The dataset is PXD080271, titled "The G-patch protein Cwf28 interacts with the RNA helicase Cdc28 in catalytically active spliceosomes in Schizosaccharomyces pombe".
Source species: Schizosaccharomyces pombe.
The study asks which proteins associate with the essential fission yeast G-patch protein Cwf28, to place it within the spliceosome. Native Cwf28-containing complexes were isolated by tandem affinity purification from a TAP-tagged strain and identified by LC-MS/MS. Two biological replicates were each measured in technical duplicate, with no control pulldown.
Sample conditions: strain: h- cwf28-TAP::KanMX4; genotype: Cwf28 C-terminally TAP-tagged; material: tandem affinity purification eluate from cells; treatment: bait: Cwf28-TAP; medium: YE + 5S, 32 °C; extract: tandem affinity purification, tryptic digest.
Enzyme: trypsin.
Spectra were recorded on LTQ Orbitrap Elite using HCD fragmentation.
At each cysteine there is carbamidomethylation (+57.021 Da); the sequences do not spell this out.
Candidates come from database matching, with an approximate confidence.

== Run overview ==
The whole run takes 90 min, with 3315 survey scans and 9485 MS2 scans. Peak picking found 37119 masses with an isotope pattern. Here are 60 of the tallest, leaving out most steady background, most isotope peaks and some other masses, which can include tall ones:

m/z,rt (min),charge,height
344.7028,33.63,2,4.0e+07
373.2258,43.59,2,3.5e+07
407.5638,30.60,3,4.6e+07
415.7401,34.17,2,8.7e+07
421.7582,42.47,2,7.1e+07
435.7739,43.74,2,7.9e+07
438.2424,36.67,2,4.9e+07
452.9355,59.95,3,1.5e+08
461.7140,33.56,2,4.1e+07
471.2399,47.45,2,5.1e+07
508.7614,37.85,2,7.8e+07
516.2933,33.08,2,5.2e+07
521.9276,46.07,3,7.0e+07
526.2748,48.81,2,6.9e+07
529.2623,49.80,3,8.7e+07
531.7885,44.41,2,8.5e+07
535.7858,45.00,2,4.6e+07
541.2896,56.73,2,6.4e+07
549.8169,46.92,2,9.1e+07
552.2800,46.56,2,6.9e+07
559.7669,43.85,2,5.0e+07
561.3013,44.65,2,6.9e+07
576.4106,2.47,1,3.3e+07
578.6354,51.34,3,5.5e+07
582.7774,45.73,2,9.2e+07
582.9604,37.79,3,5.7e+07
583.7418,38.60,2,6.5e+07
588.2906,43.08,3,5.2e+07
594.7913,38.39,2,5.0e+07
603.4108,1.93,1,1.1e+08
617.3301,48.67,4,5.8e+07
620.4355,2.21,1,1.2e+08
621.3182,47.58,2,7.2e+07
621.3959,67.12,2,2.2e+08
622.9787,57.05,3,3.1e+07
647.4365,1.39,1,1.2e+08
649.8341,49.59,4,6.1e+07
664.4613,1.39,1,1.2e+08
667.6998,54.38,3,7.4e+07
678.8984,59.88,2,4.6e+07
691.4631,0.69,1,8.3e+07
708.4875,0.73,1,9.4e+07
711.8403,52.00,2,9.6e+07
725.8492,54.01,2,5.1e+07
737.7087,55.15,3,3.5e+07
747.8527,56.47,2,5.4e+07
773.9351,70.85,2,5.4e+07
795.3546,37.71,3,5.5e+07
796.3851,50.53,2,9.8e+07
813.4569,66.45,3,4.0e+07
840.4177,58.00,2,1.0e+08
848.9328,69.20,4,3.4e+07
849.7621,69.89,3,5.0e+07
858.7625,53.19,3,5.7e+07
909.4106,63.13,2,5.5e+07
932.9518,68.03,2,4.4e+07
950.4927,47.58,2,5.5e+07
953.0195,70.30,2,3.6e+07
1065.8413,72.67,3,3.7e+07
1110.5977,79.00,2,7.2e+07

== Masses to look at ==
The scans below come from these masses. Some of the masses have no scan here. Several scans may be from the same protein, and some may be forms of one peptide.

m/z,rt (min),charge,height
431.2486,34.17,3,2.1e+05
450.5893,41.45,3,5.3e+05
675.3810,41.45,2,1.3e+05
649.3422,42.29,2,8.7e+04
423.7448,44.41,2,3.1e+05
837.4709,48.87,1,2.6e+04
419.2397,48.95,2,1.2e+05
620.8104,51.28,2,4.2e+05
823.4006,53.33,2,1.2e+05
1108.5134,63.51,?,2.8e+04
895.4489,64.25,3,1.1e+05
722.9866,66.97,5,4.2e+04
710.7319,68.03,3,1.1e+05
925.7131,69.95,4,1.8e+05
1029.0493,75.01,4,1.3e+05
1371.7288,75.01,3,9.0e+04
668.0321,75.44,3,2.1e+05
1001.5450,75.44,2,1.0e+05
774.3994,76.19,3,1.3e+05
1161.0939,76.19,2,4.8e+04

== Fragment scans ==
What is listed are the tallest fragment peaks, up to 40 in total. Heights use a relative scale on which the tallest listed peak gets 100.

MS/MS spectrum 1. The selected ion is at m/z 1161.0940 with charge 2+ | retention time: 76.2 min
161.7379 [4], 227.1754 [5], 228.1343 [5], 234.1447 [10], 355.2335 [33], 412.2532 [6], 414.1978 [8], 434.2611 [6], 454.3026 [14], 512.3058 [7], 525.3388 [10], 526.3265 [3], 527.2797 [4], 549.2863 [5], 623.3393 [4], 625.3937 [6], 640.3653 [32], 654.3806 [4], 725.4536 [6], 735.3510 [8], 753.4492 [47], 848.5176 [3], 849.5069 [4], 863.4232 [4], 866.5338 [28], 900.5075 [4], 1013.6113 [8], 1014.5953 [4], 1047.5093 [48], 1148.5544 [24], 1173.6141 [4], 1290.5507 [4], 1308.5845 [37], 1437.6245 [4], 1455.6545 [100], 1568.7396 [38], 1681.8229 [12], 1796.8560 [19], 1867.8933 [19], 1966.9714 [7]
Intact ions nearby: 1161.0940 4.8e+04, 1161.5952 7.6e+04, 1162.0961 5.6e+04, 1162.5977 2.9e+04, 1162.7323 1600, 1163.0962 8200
Putative peptide: LIQVADLIFCTPSQWDSLSK
Match probability: 99%
Source protein: Pre-mRNA-splicing factor brr2 (brr2, Q9UT24)
Interpreted peaks:
161.7379 [4] <n/a>, 227.1754 [5] <b2>, 228.1343 [5] <int QV>, 234.1447 [10] <y2>, 355.2335 [33] <b3>, 412.2532 [6] <int IQVA>, 414.1978 [8] <int QVAD>, 434.2611 [6] <y4>, 454.3026 [14] <b4>, 512.3058 [7] <n/a>, 525.3388 [10] <b5>, 526.3265 [3] <n/a>, 527.2797 [4] <n/a>, 549.2863 [5] <y5>, 623.3393 [4] <b6-17>, 625.3937 [6] <n/a>, 640.3653 [32] <b6>, 654.3806 [4] <n/a>, 725.4536 [6] <a7>, 735.3510 [8] <n/a>, 753.4492 [47] <b7>, 848.5176 [3] <b8-18>, 849.5069 [4] <b8-17>, 863.4232 [4] <y7>, 866.5338 [28] <b8>, 900.5075 [4] <n/a>, 1013.6113 [8] <b9>, 1014.5953 [4] <n/a>, 1047.5093 [48] <y9>, 1148.5544 [24] <y10>, 1173.6141 [4] <n/a>, 1290.5507 [4] <n/a>, 1308.5845 [37] <y11>, 1437.6245 [4] <n/a>, 1455.6545 [100] <y12>, 1568.7396 [38] <y13>, 1681.8229 [12] <y14>, 1796.8560 [19] <y15>, 1867.8933 [19] <y16>, 1966.9714 [7] <y17>

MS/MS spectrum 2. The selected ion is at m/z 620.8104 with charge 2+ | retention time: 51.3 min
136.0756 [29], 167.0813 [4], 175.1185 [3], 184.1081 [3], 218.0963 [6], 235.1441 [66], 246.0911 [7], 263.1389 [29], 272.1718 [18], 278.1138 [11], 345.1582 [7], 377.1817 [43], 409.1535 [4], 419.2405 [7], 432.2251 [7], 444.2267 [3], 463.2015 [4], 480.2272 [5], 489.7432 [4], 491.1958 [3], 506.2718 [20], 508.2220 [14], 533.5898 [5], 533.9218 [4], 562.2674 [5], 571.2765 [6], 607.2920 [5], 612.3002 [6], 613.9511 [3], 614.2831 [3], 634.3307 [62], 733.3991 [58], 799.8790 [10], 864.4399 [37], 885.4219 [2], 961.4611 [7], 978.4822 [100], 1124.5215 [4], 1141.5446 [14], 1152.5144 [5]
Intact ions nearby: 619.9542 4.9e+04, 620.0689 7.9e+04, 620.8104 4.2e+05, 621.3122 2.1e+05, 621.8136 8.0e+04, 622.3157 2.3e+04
Putative peptide: VYNMVQSFPR
Match probability: 99%
Source protein: Pre-mRNA-splicing factor brr2 (brr2, Q9UT24)
Interpreted peaks:
136.0756 [29] <imm(Y)>, 167.0813 [4] <n/a>, 175.1185 [3] <y1>, 184.1081 [3] <n/a>, 218.0963 [6] <int NM-28>, 235.1441 [66] <a2>, 246.0911 [7] <int NM>, 263.1389 [29] <b2>, 272.1718 [18] <y2>, 278.1138 [11] <int YN>, 345.1582 [7] <int NMV>, 377.1817 [43] <b3>, 409.1535 [4] <int YNM>, 419.2405 [7] <y3>, 432.2251 [7] <n/a>, 444.2267 [3] <n/a>, 463.2015 [4] <n/a>, 480.2272 [5] <a4>, 489.7432 [4] <y8^2>, 491.1958 [3] <b4-17>, 506.2718 [20] <y4>, 508.2220 [14] <b4>, 533.5898 [5] <n/a>, 533.9218 [4] <n/a>, 562.2674 [5] <y9-18^2>, 571.2765 [6] <y9^2>, 607.2920 [5] <b5>, 612.3002 [6] <precursor-17^2>, 613.9511 [3] <n/a>, 614.2831 [3] <n/a>, 634.3307 [62] <y5>, 733.3991 [58] <y6>, 799.8790 [10] <n/a>, 864.4399 [37] <y7>, 885.4219 [2] <n/a>, 961.4611 [7] <y8-17>, 978.4822 [100] <y8>, 1124.5215 [4] <y9-17>, 1141.5446 [14] <y9>, 1152.5144 [5] <n/a>

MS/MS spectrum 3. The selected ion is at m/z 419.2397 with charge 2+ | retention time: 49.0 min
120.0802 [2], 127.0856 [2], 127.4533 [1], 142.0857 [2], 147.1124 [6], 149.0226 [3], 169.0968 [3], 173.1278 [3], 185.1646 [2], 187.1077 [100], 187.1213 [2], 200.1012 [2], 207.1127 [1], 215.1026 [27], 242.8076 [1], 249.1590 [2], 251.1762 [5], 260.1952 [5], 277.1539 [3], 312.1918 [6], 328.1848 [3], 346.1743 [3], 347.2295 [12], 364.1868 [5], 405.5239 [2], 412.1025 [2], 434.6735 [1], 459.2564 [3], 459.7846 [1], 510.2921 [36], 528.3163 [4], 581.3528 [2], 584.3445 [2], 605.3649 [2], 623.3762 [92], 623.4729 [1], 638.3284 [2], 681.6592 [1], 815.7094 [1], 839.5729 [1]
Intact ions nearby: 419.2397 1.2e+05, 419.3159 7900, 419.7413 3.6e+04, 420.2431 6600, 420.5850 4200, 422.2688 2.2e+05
Putative peptide: DVIYSLK
Match probability: 99%
Source protein: Pre-mRNA-splicing factor brr2 (brr2, Q9UT24)
Interpreted peaks:
120.0802 [2] <n/a>, 127.0856 [2] <n/a>, 127.4533 [1] <n/a>, 142.0857 [2] <n/a>, 147.1124 [6] <y1>, 149.0226 [3] <n/a>, 169.0968 [3] <n/a>, 173.1278 [3] <n/a>, 185.1646 [2] <n/a>, 187.1077 [100] <a2>, 187.1213 [2] <n/a>, 200.1012 [2] <n/a>, 207.1127 [1] <n/a>, 215.1026 [27] <b2>, 242.8076 [1] <n/a>, 249.1590 [2] <int IY-28>, 251.1762 [5] <n/a>, 260.1952 [5] <y2>, 277.1539 [3] <int IY>, 312.1918 [6] <y5^2>, 328.1848 [3] <b3>, 346.1743 [3] <int IYS-18>, 347.2295 [12] <y3>, 364.1868 [5] <int IYS>, 405.5239 [2] <n/a>, 412.1025 [2] <n/a>, 434.6735 [1] <n/a>, 459.2564 [3] <n/a>, 459.7846 [1] <n/a>, 510.2921 [36] <y4>, 528.3163 [4] <n/a>, 581.3528 [2] <n/a>, 584.3445 [2] <n/a>, 605.3649 [2] <y5-18>, 623.3762 [92] <y5>, 623.4729 [1] <n/a>, 638.3284 [2] <n/a>, 681.6592 [1] <n/a>, 815.7094 [1] <n/a>, 839.5729 [1] <n/a>

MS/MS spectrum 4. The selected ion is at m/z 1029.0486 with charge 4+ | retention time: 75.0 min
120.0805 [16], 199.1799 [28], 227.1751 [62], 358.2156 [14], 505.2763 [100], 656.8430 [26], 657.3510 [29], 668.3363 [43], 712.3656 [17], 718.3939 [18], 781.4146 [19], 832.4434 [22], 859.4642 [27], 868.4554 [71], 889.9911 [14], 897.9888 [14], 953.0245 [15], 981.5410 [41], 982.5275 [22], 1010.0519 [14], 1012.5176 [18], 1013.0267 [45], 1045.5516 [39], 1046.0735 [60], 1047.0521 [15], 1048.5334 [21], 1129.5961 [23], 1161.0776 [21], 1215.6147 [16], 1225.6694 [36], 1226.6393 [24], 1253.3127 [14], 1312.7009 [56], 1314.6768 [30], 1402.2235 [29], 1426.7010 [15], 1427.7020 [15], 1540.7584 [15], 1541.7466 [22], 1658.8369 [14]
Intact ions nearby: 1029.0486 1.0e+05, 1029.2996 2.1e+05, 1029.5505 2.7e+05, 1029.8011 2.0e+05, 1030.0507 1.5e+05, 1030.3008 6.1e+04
Putative peptide: LIMPEKFPAPTPLLDLQNAPVSSLNNPSFISLYPNFK
Match probability: 90%
Source protein: Pre-mRNA-splicing factor brr2 (brr2, Q9UT24)
Interpreted peaks:
120.0805 [16] <imm(F)>, 199.1799 [28] <a2>, 227.1751 [62] <b2>, 358.2156 [14] <b3>, 505.2763 [100] <y4>, 656.8430 [26] <y11^2>, 657.3510 [29] <n/a>, 668.3363 [43] <y5>, 712.3656 [17] <n/a>, 718.3939 [18] <b13^2>, 781.4146 [19] <y6>, 832.4434 [22] <b15^2>, 859.4642 [27] <b7>, 868.4554 [71] <y7>, 889.9911 [14] <n/a>, 897.9888 [14] <n/a>, 953.0245 [15] <b17^2>, 981.5410 [41] <y8>, 982.5275 [22] <n/a>, 1010.0519 [14] <b18^2>, 1012.5176 [18] <y18^2>, 1013.0267 [45] <n/a>, 1045.5516 [39] <b19^2>, 1046.0735 [60] <n/a>, 1047.0521 [15] <n/a>, 1048.5334 [21] <n/a>, 1129.5961 [23] <n/a>, 1161.0776 [21] <n/a>, 1215.6147 [16] <y10>, 1225.6694 [36] <b11>, 1226.6393 [24] <n/a>, 1253.3127 [14] <n/a>, 1312.7009 [56] <y11>, 1314.6768 [30] <n/a>, 1402.2235 [29] <n/a>, 1426.7010 [15] <y12>, 1427.7020 [15] <y12 isotope>, 1540.7584 [15] <y13>, 1541.7466 [22] <n/a>, 1658.8369 [14] <n/a>

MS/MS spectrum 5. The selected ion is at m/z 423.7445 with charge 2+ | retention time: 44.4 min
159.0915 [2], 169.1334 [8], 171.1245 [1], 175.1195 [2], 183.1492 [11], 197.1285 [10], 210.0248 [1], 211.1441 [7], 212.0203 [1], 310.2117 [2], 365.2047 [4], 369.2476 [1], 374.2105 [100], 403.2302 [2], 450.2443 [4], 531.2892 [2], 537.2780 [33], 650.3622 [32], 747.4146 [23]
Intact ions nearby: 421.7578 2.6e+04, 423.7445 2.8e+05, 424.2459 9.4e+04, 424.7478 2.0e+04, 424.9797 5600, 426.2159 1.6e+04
Putative peptide: VPLSFQR
Match probability: 99%
Source protein: Pre-mRNA-splicing factor brr2 (brr2, Q9UT24)
Interpreted peaks:
159.0915 [2] <n/a>, 169.1334 [8] <a2>, 171.1245 [1] <n/a>, 175.1195 [2] <y1>, 183.1492 [11] <int PL-28>, 197.1285 [10] <b2>, 210.0248 [1] <n/a>, 211.1441 [7] <int PL>, 212.0203 [1] <n/a>, 310.2117 [2] <b3>, 365.2047 [4] <y6-18^2>, 369.2476 [1] <n/a>, 374.2105 [100] <y6^2>, 403.2302 [2] <n/a>, 450.2443 [4] <y3>, 531.2892 [2] <n/a>, 537.2780 [33] <y4>, 650.3622 [32] <y5>, 747.4146 [23] <y6>

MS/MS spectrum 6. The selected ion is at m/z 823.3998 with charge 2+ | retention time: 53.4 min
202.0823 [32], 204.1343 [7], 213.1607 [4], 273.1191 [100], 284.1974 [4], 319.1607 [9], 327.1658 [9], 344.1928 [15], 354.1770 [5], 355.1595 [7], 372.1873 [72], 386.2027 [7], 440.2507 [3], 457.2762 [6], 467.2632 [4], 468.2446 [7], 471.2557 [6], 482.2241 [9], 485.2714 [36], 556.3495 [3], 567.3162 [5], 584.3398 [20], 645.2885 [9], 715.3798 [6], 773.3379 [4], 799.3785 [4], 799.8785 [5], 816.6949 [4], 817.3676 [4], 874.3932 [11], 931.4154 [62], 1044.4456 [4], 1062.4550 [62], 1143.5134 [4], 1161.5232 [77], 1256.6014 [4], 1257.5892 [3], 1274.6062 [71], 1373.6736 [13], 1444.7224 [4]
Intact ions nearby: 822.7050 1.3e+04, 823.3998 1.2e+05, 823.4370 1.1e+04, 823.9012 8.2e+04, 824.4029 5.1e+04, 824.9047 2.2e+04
Putative peptide: SNAVIVMGTQYYDGK
Match probability: 99%
Source protein: Pre-mRNA-splicing factor brr2 (brr2, Q9UT24)
Interpreted peaks:
202.0823 [32] <b2>, 204.1343 [7] <y2>, 213.1607 [4] <int VI>, 273.1191 [100] <b3>, 284.1974 [4] <int AVI>, 319.1607 [9] <y3>, 327.1658 [9] <n/a>, 344.1928 [15] <a4>, 354.1770 [5] <b4-18>, 355.1595 [7] <b4-17>, 372.1873 [72] <b4>, 386.2027 [7] <n/a>, 440.2507 [3] <n/a>, 457.2762 [6] <a5>, 467.2632 [4] <b5-18>, 468.2446 [7] <b5-17>, 471.2557 [6] <n/a>, 482.2241 [9] <y4>, 485.2714 [36] <b5>, 556.3495 [3] <n/a>, 567.3162 [5] <b6-17>, 584.3398 [20] <b6>, 645.2885 [9] <y5>, 715.3798 [6] <b7>, 773.3379 [4] <n/a>, 799.3785 [4] <n/a>, 799.8785 [5] <n/a>, 816.6949 [4] <n/a>, 817.3676 [4] <n/a>, 874.3932 [11] <y7>, 931.4154 [62] <y8>, 1044.4456 [4] <y9-18>, 1062.4550 [62] <y9>, 1143.5134 [4] <y10-18>, 1161.5232 [77] <y10>, 1256.6014 [4] <y11-18>, 1257.5892 [3] <y11-17>, 1274.6062 [71] <y11>, 1373.6736 [13] <y12>, 1444.7224 [4] <y13>

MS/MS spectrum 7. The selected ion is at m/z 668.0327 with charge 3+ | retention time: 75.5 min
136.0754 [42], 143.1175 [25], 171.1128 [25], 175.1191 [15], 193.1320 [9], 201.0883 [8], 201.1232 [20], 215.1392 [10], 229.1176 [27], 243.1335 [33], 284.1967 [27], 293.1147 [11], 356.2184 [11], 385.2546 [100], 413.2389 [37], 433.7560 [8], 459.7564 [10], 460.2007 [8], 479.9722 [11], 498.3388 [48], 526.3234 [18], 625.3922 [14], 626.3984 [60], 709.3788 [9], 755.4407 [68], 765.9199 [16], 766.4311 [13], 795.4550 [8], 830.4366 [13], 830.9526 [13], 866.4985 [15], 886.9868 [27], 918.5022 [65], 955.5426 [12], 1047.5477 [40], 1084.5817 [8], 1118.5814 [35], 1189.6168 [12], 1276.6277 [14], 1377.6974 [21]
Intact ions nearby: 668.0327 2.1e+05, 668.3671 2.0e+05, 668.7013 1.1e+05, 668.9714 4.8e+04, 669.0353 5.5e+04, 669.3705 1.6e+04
Putative peptide: GLLEIVTSAAEYEQLPIR
Match probability: 99%
Source protein: Pre-mRNA-splicing factor brr2 (brr2, Q9UT24)
Interpreted peaks:
136.0754 [42] <imm(Y)>, 143.1175 [25] <a2>, 171.1128 [25] <b2>, 175.1191 [15] <y1>, 193.1320 [9] <y3^2>, 201.0883 [8] <int AE>, 201.1232 [20] <int VT>, 215.1392 [10] <int LE-28>, 229.1176 [27] <n/a>, 243.1335 [33] <int LE>, 284.1967 [27] <b3>, 293.1147 [11] <int EY>, 356.2184 [11] <int LLE>, 385.2546 [100] <y3>, 413.2389 [37] <b4>, 433.7560 [8] <n/a>, 459.7564 [10] <y7^2>, 460.2007 [8] <n/a>, 479.9722 [11] <n/a>, 498.3388 [48] <y4>, 526.3234 [18] <b5>, 625.3922 [14] <b6>, 626.3984 [60] <y5>, 709.3788 [9] <n/a>, 755.4407 [68] <y6>, 765.9199 [16] <n/a>, 766.4311 [13] <n/a>, 795.4550 [8] <b8-18>, 830.4366 [13] <n/a>, 830.9526 [13] <n/a>, 866.4985 [15] <b9-18>, 886.9868 [27] <n/a>, 918.5022 [65] <y7>, 955.5426 [12] <b10>, 1047.5477 [40] <y8>, 1084.5817 [8] <b11>, 1118.5814 [35] <y9>, 1189.6168 [12] <y10>, 1276.6277 [14] <n/a>, 1377.6974 [21] <y12>

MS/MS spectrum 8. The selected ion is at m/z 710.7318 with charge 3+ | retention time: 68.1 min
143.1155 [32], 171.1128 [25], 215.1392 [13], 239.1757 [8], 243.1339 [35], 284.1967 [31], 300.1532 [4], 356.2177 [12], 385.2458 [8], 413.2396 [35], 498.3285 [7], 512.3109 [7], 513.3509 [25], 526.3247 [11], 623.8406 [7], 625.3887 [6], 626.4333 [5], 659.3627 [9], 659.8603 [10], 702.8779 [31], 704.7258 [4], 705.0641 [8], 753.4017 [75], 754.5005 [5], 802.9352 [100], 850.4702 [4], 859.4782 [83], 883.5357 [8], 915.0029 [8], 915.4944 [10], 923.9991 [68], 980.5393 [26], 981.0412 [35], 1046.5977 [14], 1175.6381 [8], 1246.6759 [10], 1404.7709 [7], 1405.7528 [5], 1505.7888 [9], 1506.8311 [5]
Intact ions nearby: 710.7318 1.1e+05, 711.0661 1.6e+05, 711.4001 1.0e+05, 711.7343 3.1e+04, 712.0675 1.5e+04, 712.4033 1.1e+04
Compared with scan 7, the neutral mass is about 128.10 Da heavier. Shared peaks include that scan's b2, b3, b4, b5 and b6. Moved by the same mass: that scan's y3 to 513.3509 (y4 here), y4 to 626.4333 (y5 here), y5 to 754.5005 (y6 here), y6 to 883.5357 (y7 here), y7 to 1046.5977 (y8 here).
Putative peptide: GLLEIVTSAAEYEQLPIRK
Match probability: 99%
Source protein: Pre-mRNA-splicing factor brr2 (brr2, Q9UT24)
Interpreted peaks:
143.1155 [32] <a2>, 171.1128 [25] <b2>, 215.1392 [13] <int LE-28>, 239.1757 [8] <n/a>, 243.1339 [35] <int LE>, 284.1967 [31] <b3>, 300.1532 [4] <n/a>, 356.2177 [12] <int LLE>, 385.2458 [8] <a4>, 413.2396 [35] <b4>, 498.3285 [7] <a5>, 512.3109 [7] <n/a>, 513.3509 [25] <y4>, 526.3247 [11] <b5>, 623.8406 [7] <y10^2>, 625.3887 [6] <b6>, 626.4333 [5] <y5>, 659.3627 [9] <y11^2>, 659.8603 [10] <y11^2 isotope>, 702.8779 [31] <y12^2>, 704.7258 [4] <precursor-18^3>, 705.0641 [8] <precursor-17^3>, 753.4017 [75] <y13^2>, 754.5005 [5] <y6>, 802.9352 [100] <y14^2>, 850.4702 [4] <y15-18^2>, 859.4782 [83] <y15^2>, 883.5357 [8] <y7>, 915.0029 [8] <y16-18^2>, 915.4944 [10] <y16-17^2>, 923.9991 [68] <y16^2>, 980.5393 [26] <y17^2>, 981.0412 [35] <y17^2 isotope>, 1046.5977 [14] <y8>, 1175.6381 [8] <y9>, 1246.6759 [10] <y10>, 1404.7709 [7] <n/a>, 1405.7528 [5] <n/a>, 1505.7888 [9] <y13>, 1506.8311 [5] <n/a>

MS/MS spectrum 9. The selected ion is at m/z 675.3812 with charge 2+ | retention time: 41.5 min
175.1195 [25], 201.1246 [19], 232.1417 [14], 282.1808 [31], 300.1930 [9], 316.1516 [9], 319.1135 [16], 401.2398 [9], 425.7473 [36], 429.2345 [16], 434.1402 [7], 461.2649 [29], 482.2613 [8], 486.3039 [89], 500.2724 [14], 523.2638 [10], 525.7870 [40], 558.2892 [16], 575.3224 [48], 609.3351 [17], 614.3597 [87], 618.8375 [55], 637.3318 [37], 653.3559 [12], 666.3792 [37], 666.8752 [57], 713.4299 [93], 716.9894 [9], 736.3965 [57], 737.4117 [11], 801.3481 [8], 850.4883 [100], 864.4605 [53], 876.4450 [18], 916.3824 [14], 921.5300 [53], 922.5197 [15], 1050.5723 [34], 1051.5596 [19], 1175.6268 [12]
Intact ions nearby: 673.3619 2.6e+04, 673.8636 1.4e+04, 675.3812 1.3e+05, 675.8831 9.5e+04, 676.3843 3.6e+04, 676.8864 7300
Putative peptide: LSVEAHVQPITR
Match probability: 99%
Source protein: Pre-mRNA-splicing factor brr2 (brr2, Q9UT24)
Interpreted peaks:
175.1195 [25] <y1>, 201.1246 [19] <b2>, 232.1417 [14] <n/a>, 282.1808 [31] <b3-18>, 300.1930 [9] <b3>, 316.1516 [9] <int SVE>, 319.1135 [16] <n/a>, 401.2398 [9] <a4>, 425.7473 [36] <y7^2>, 429.2345 [16] <b4>, 434.1402 [7] <n/a>, 461.2649 [29] <y8^2>, 482.2613 [8] <b5-18>, 486.3039 [89] <y4>, 500.2724 [14] <b5>, 523.2638 [10] <n/a>, 525.7870 [40] <y9^2>, 558.2892 [16] <n/a>, 575.3224 [48] <y10^2>, 609.3351 [17] <a6>, 614.3597 [87] <y5>, 618.8375 [55] <y11^2>, 637.3318 [37] <b6>, 653.3559 [12] <n/a>, 666.3792 [37] <precursor-18^2>, 666.8752 [57] <precursor-17^2>, 713.4299 [93] <y6>, 716.9894 [9] <n/a>, 736.3965 [57] <b7>, 737.4117 [11] <n/a>, 801.3481 [8] <n/a>, 850.4883 [100] <y7>, 864.4605 [53] <b8>, 876.4450 [18] <n/a>, 916.3824 [14] <n/a>, 921.5300 [53] <y8>, 922.5197 [15] <n/a>, 1050.5723 [34] <y9>, 1051.5596 [19] <n/a>, 1175.6268 [12] <b11>

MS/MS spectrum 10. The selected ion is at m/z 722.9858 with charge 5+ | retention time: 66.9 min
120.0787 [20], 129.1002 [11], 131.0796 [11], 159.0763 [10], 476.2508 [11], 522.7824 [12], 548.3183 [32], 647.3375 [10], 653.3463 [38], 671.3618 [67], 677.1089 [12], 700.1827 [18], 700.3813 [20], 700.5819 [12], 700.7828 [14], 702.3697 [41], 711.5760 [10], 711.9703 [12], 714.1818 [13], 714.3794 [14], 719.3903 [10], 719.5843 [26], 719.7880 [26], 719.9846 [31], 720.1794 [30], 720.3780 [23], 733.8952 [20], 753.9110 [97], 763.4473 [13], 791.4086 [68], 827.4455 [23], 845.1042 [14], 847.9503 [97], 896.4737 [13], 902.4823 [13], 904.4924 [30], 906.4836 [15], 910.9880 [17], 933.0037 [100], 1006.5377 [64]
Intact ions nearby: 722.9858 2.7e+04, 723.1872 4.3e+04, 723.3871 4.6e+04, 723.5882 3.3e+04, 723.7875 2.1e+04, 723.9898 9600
Putative peptide: DRPNPLTIHLQSFSITHFPSLMLAMSKPIYR
Match probability: 90%
Source protein: Pre-mRNA-splicing factor brr2 (brr2, Q9UT24)
Interpreted peaks:
120.0787 [20] <imm(F)>, 129.1002 [11] <n/a>, 131.0796 [11] <n/a>, 159.0763 [10] <n/a>, 476.2508 [11] <int LQSF>, 522.7824 [12] <b9^2>, 548.3183 [32] <y4>, 647.3375 [10] <n/a>, 653.3463 [38] <b17^3>, 671.3618 [67] <n/a>, 677.1089 [12] <n/a>, 700.1827 [18] <n/a>, 700.3813 [20] <n/a>, 700.5819 [12] <n/a>, 700.7828 [14] <n/a>, 702.3697 [41] <b18^3>, 711.5760 [10] <n/a>, 711.9703 [12] <n/a>, 714.1818 [13] <n/a>, 714.3794 [14] <n/a>, 719.3903 [10] <precursor-18^5>, 719.5843 [26] <precursor-17^5>, 719.7880 [26] <precursor-17^5 isotope>, 719.9846 [31] <precursor-17^5 2nd isotope>, 720.1794 [30] <precursor-17^5 3rd isotope>, 720.3780 [23] <n/a>, 733.8952 [20] <n/a>, 753.9110 [97] <y13^2>, 763.4473 [13] <y6>, 791.4086 [68] <n/a>, 827.4455 [23] <y14^2>, 845.1042 [14] <b22^3>, 847.9503 [97] <n/a>, 896.4737 [13] <n/a>, 902.4823 [13] <n/a>, 904.4924 [30] <n/a>, 906.4836 [15] <b24^3>, 910.9880 [17] <b16^2>, 933.0037 [100] <n/a>, 1006.5377 [64] <n/a>

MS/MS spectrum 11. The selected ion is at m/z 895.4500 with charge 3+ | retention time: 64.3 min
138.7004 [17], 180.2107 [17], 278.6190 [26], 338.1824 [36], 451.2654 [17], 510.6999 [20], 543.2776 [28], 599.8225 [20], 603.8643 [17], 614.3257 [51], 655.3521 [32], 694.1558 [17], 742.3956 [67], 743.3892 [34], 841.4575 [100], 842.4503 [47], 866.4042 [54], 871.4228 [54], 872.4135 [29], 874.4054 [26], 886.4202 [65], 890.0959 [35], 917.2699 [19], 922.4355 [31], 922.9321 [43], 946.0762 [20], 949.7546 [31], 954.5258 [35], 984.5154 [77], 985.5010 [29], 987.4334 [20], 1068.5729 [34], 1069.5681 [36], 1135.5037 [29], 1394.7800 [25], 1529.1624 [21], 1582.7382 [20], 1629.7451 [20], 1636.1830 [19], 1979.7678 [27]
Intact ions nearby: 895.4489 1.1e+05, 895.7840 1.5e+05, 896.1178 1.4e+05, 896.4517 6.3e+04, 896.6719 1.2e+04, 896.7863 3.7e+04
Putative peptide: HGIAYISEITSSNDQNIVQYLYR
Match probability: 99%
Source protein: Pre-mRNA-splicing factor brr2 (brr2, Q9UT24)
Interpreted peaks:
138.7004 [17] <n/a>, 180.2107 [17] <n/a>, 278.6190 [26] <n/a>, 338.1824 [36] <y2>, 451.2654 [17] <y3>, 510.6999 [20] <n/a>, 543.2776 [28] <b10^2>, 599.8225 [20] <n/a>, 603.8643 [17] <n/a>, 614.3257 [51] <y4>, 655.3521 [32] <b6>, 694.1558 [17] <n/a>, 742.3956 [67] <b7>, 743.3892 [34] <n/a>, 841.4575 [100] <y6>, 842.4503 [47] <n/a>, 866.4042 [54] <n/a>, 871.4228 [54] <b8>, 872.4135 [29] <n/a>, 874.4054 [26] <n/a>, 886.4202 [65] <n/a>, 890.0959 [35] <n/a>, 917.2699 [19] <n/a>, 922.4355 [31] <b17^2>, 922.9321 [43] <b17^2 isotope>, 946.0762 [20] <n/a>, 949.7546 [31] <n/a>, 954.5258 [35] <y7>, 984.5154 [77] <b9>, 985.5010 [29] <n/a>, 987.4334 [20] <n/a>, 1068.5729 [34] <y8>, 1069.5681 [36] <y8 isotope>, 1135.5037 [29] <n/a>, 1394.7800 [25] <n/a>, 1529.1624 [21] <n/a>, 1582.7382 [20] <y13-17>, 1629.7451 [20] <n/a>, 1636.1830 [19] <n/a>, 1979.7678 [27] <n/a>

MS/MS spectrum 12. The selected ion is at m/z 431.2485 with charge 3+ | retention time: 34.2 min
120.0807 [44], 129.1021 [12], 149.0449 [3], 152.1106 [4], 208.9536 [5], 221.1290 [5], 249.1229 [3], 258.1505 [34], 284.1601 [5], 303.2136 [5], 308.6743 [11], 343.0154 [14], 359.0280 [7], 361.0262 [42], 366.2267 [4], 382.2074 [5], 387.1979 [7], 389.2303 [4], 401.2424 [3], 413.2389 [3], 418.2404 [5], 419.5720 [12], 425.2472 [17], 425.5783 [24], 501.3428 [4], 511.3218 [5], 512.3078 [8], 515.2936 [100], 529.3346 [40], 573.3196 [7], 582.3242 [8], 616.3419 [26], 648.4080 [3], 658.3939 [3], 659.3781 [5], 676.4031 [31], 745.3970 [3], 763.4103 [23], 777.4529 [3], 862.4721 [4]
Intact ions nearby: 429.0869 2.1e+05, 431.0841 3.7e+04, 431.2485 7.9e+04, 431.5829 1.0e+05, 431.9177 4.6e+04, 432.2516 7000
Putative peptide: KSTIVFTPDRK
Match probability: 99%
Source protein: Pre-mRNA-splicing factor brr2 (brr2, Q9UT24)
Interpreted peaks:
120.0807 [44] <imm(F)>, 129.1021 [12] <y1-18>, 149.0449 [3] <n/a>, 152.1106 [4] <y2^2>, 208.9536 [5] <n/a>, 221.1290 [5] <int FT-28>, 249.1229 [3] <int FT>, 258.1505 [34] <y4^2>, 284.1601 [5] <n/a>, 303.2136 [5] <y2>, 308.6743 [11] <y5^2>, 343.0154 [14] <n/a>, 359.0280 [7] <n/a>, 361.0262 [42] <n/a>, 366.2267 [4] <n/a>, 382.2074 [5] <y6^2>, 387.1979 [7] <n/a>, 389.2303 [4] <b7^2>, 401.2424 [3] <int STIV>, 413.2389 [3] <b4-17>, 418.2404 [5] <y3>, 419.5720 [12] <n/a>, 425.2472 [17] <precursor-18^3>, 425.5783 [24] <precursor-17^3>, 501.3428 [4] <a5>, 511.3218 [5] <b5-18>, 512.3078 [8] <b5-17>, 515.2936 [100] <y4>, 529.3346 [40] <b5>, 573.3196 [7] <b10^2>, 582.3242 [8] <y10^2>, 616.3419 [26] <y5>, 648.4080 [3] <a6>, 658.3939 [3] <b6-18>, 659.3781 [5] <b6-17>, 676.4031 [31] <b6>, 745.3970 [3] <y6-18>, 763.4103 [23] <y6>, 777.4529 [3] <b7>, 862.4721 [4] <y7>

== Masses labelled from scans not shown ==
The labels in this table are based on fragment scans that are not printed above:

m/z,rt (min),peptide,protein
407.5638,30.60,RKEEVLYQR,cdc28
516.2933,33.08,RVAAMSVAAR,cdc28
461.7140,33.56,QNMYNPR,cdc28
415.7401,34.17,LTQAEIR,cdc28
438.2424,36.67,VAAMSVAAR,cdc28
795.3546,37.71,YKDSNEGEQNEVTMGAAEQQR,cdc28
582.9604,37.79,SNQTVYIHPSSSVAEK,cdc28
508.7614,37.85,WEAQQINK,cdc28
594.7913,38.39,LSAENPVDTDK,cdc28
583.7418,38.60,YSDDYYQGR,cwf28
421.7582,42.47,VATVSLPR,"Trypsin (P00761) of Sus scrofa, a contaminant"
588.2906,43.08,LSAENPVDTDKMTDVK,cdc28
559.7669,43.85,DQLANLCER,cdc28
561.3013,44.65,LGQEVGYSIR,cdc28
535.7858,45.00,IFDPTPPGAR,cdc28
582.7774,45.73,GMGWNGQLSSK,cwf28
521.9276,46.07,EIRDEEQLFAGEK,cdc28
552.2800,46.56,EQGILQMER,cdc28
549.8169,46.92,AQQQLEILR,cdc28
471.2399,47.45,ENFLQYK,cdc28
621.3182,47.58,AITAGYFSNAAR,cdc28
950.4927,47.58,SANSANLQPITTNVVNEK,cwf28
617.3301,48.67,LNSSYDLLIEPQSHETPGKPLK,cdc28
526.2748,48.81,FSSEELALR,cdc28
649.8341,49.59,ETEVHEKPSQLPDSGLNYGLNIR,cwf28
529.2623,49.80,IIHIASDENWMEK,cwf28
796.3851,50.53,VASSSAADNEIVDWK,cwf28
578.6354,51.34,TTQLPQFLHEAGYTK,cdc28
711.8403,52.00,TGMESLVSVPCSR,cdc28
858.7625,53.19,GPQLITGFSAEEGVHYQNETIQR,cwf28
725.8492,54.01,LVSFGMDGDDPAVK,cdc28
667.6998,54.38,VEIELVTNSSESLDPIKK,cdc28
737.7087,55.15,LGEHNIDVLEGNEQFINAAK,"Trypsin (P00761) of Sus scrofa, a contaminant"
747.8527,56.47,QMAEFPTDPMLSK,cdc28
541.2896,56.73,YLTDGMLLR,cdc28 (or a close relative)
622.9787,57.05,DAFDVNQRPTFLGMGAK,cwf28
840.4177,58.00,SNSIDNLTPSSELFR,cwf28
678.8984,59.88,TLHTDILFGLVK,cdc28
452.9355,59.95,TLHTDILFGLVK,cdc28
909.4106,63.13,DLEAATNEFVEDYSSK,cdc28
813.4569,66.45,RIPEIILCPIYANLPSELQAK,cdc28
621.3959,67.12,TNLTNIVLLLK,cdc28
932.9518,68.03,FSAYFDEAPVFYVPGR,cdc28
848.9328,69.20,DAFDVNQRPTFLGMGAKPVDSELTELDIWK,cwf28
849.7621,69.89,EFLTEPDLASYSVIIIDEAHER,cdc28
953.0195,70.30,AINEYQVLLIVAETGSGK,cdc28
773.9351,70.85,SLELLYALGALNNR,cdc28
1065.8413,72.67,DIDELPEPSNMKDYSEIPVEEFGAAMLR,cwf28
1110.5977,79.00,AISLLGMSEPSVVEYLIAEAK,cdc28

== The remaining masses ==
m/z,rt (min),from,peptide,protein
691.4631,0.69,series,"probably a PEG-type polymer or detergent, one of a series 44.026 Da apart in neutral mass",-
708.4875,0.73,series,"probably a PEG-type polymer or detergent, one of a series 44.026 Da apart in neutral mass",-
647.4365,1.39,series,"probably a PEG-type polymer or detergent, one of a series 44.026 Da apart in neutral mass",-
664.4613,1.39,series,"probably a PEG-type polymer or detergent, one of a series 44.026 Da apart in neutral mass",-
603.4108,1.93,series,"probably a PEG-type polymer or detergent, one of a series 44.026 Da apart in neutral mass",-
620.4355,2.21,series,"probably a PEG-type polymer or detergent, one of a series 44.026 Da apart in neutral mass",-
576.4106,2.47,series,"probably a PEG-type polymer or detergent, one of a series 44.026 Da apart in neutral mass",-
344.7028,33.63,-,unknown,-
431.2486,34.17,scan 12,KSTIVFTPDRK,brr2
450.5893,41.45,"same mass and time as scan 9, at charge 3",LSVEAHVQPITR,brr2
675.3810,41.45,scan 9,LSVEAHVQPITR,brr2
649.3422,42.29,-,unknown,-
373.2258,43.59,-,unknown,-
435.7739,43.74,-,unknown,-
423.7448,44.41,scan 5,VPLSFQR,brr2
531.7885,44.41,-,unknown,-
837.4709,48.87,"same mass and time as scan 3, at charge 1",DVIYSLK,brr2
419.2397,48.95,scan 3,DVIYSLK,brr2
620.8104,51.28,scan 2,VYNMVQSFPR,brr2
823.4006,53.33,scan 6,SNAVIVMGTQYYDGK,brr2
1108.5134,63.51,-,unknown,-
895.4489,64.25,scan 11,HGIAYISEITSSNDQNIVQYLYR,brr2
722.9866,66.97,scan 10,DRPNPLTIHLQSFSITHFPSLMLAMSKPIYR,brr2
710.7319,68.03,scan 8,GLLEIVTSAAEYEQLPIRK,brr2
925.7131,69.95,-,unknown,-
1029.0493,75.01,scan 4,LIMPEKFPAPTPLLDLQNAPVSSLNNPSFISLYPNFK,brr2
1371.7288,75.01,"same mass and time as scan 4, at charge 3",LIMPEKFPAPTPLLDLQNAPVSSLNNPSFISLYPNFK,brr2
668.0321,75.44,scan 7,GLLEIVTSAAEYEQLPIR,brr2
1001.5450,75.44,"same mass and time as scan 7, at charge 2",GLLEIVTSAAEYEQLPIR,brr2
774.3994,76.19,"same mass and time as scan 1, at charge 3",LIQVADLIFCTPSQWDSLSK,brr2
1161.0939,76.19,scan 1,LIQVADLIFCTPSQWDSLSK,brr2

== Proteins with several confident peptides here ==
- Scans 1, 2, 3, 4, 5, 6, 7, 8, 9, 10, 11 and 12: 12 peptides of Pre-mRNA-splicing factor brr2 (brr2, Q9UT24). These scans cover residues 1212-1233, 1320-1363, 1456-1475, 1556-1586, 1596-1606, 1650-1672, 1684-1690, 1693-1707 and 1880-1898 of its 2176 residues.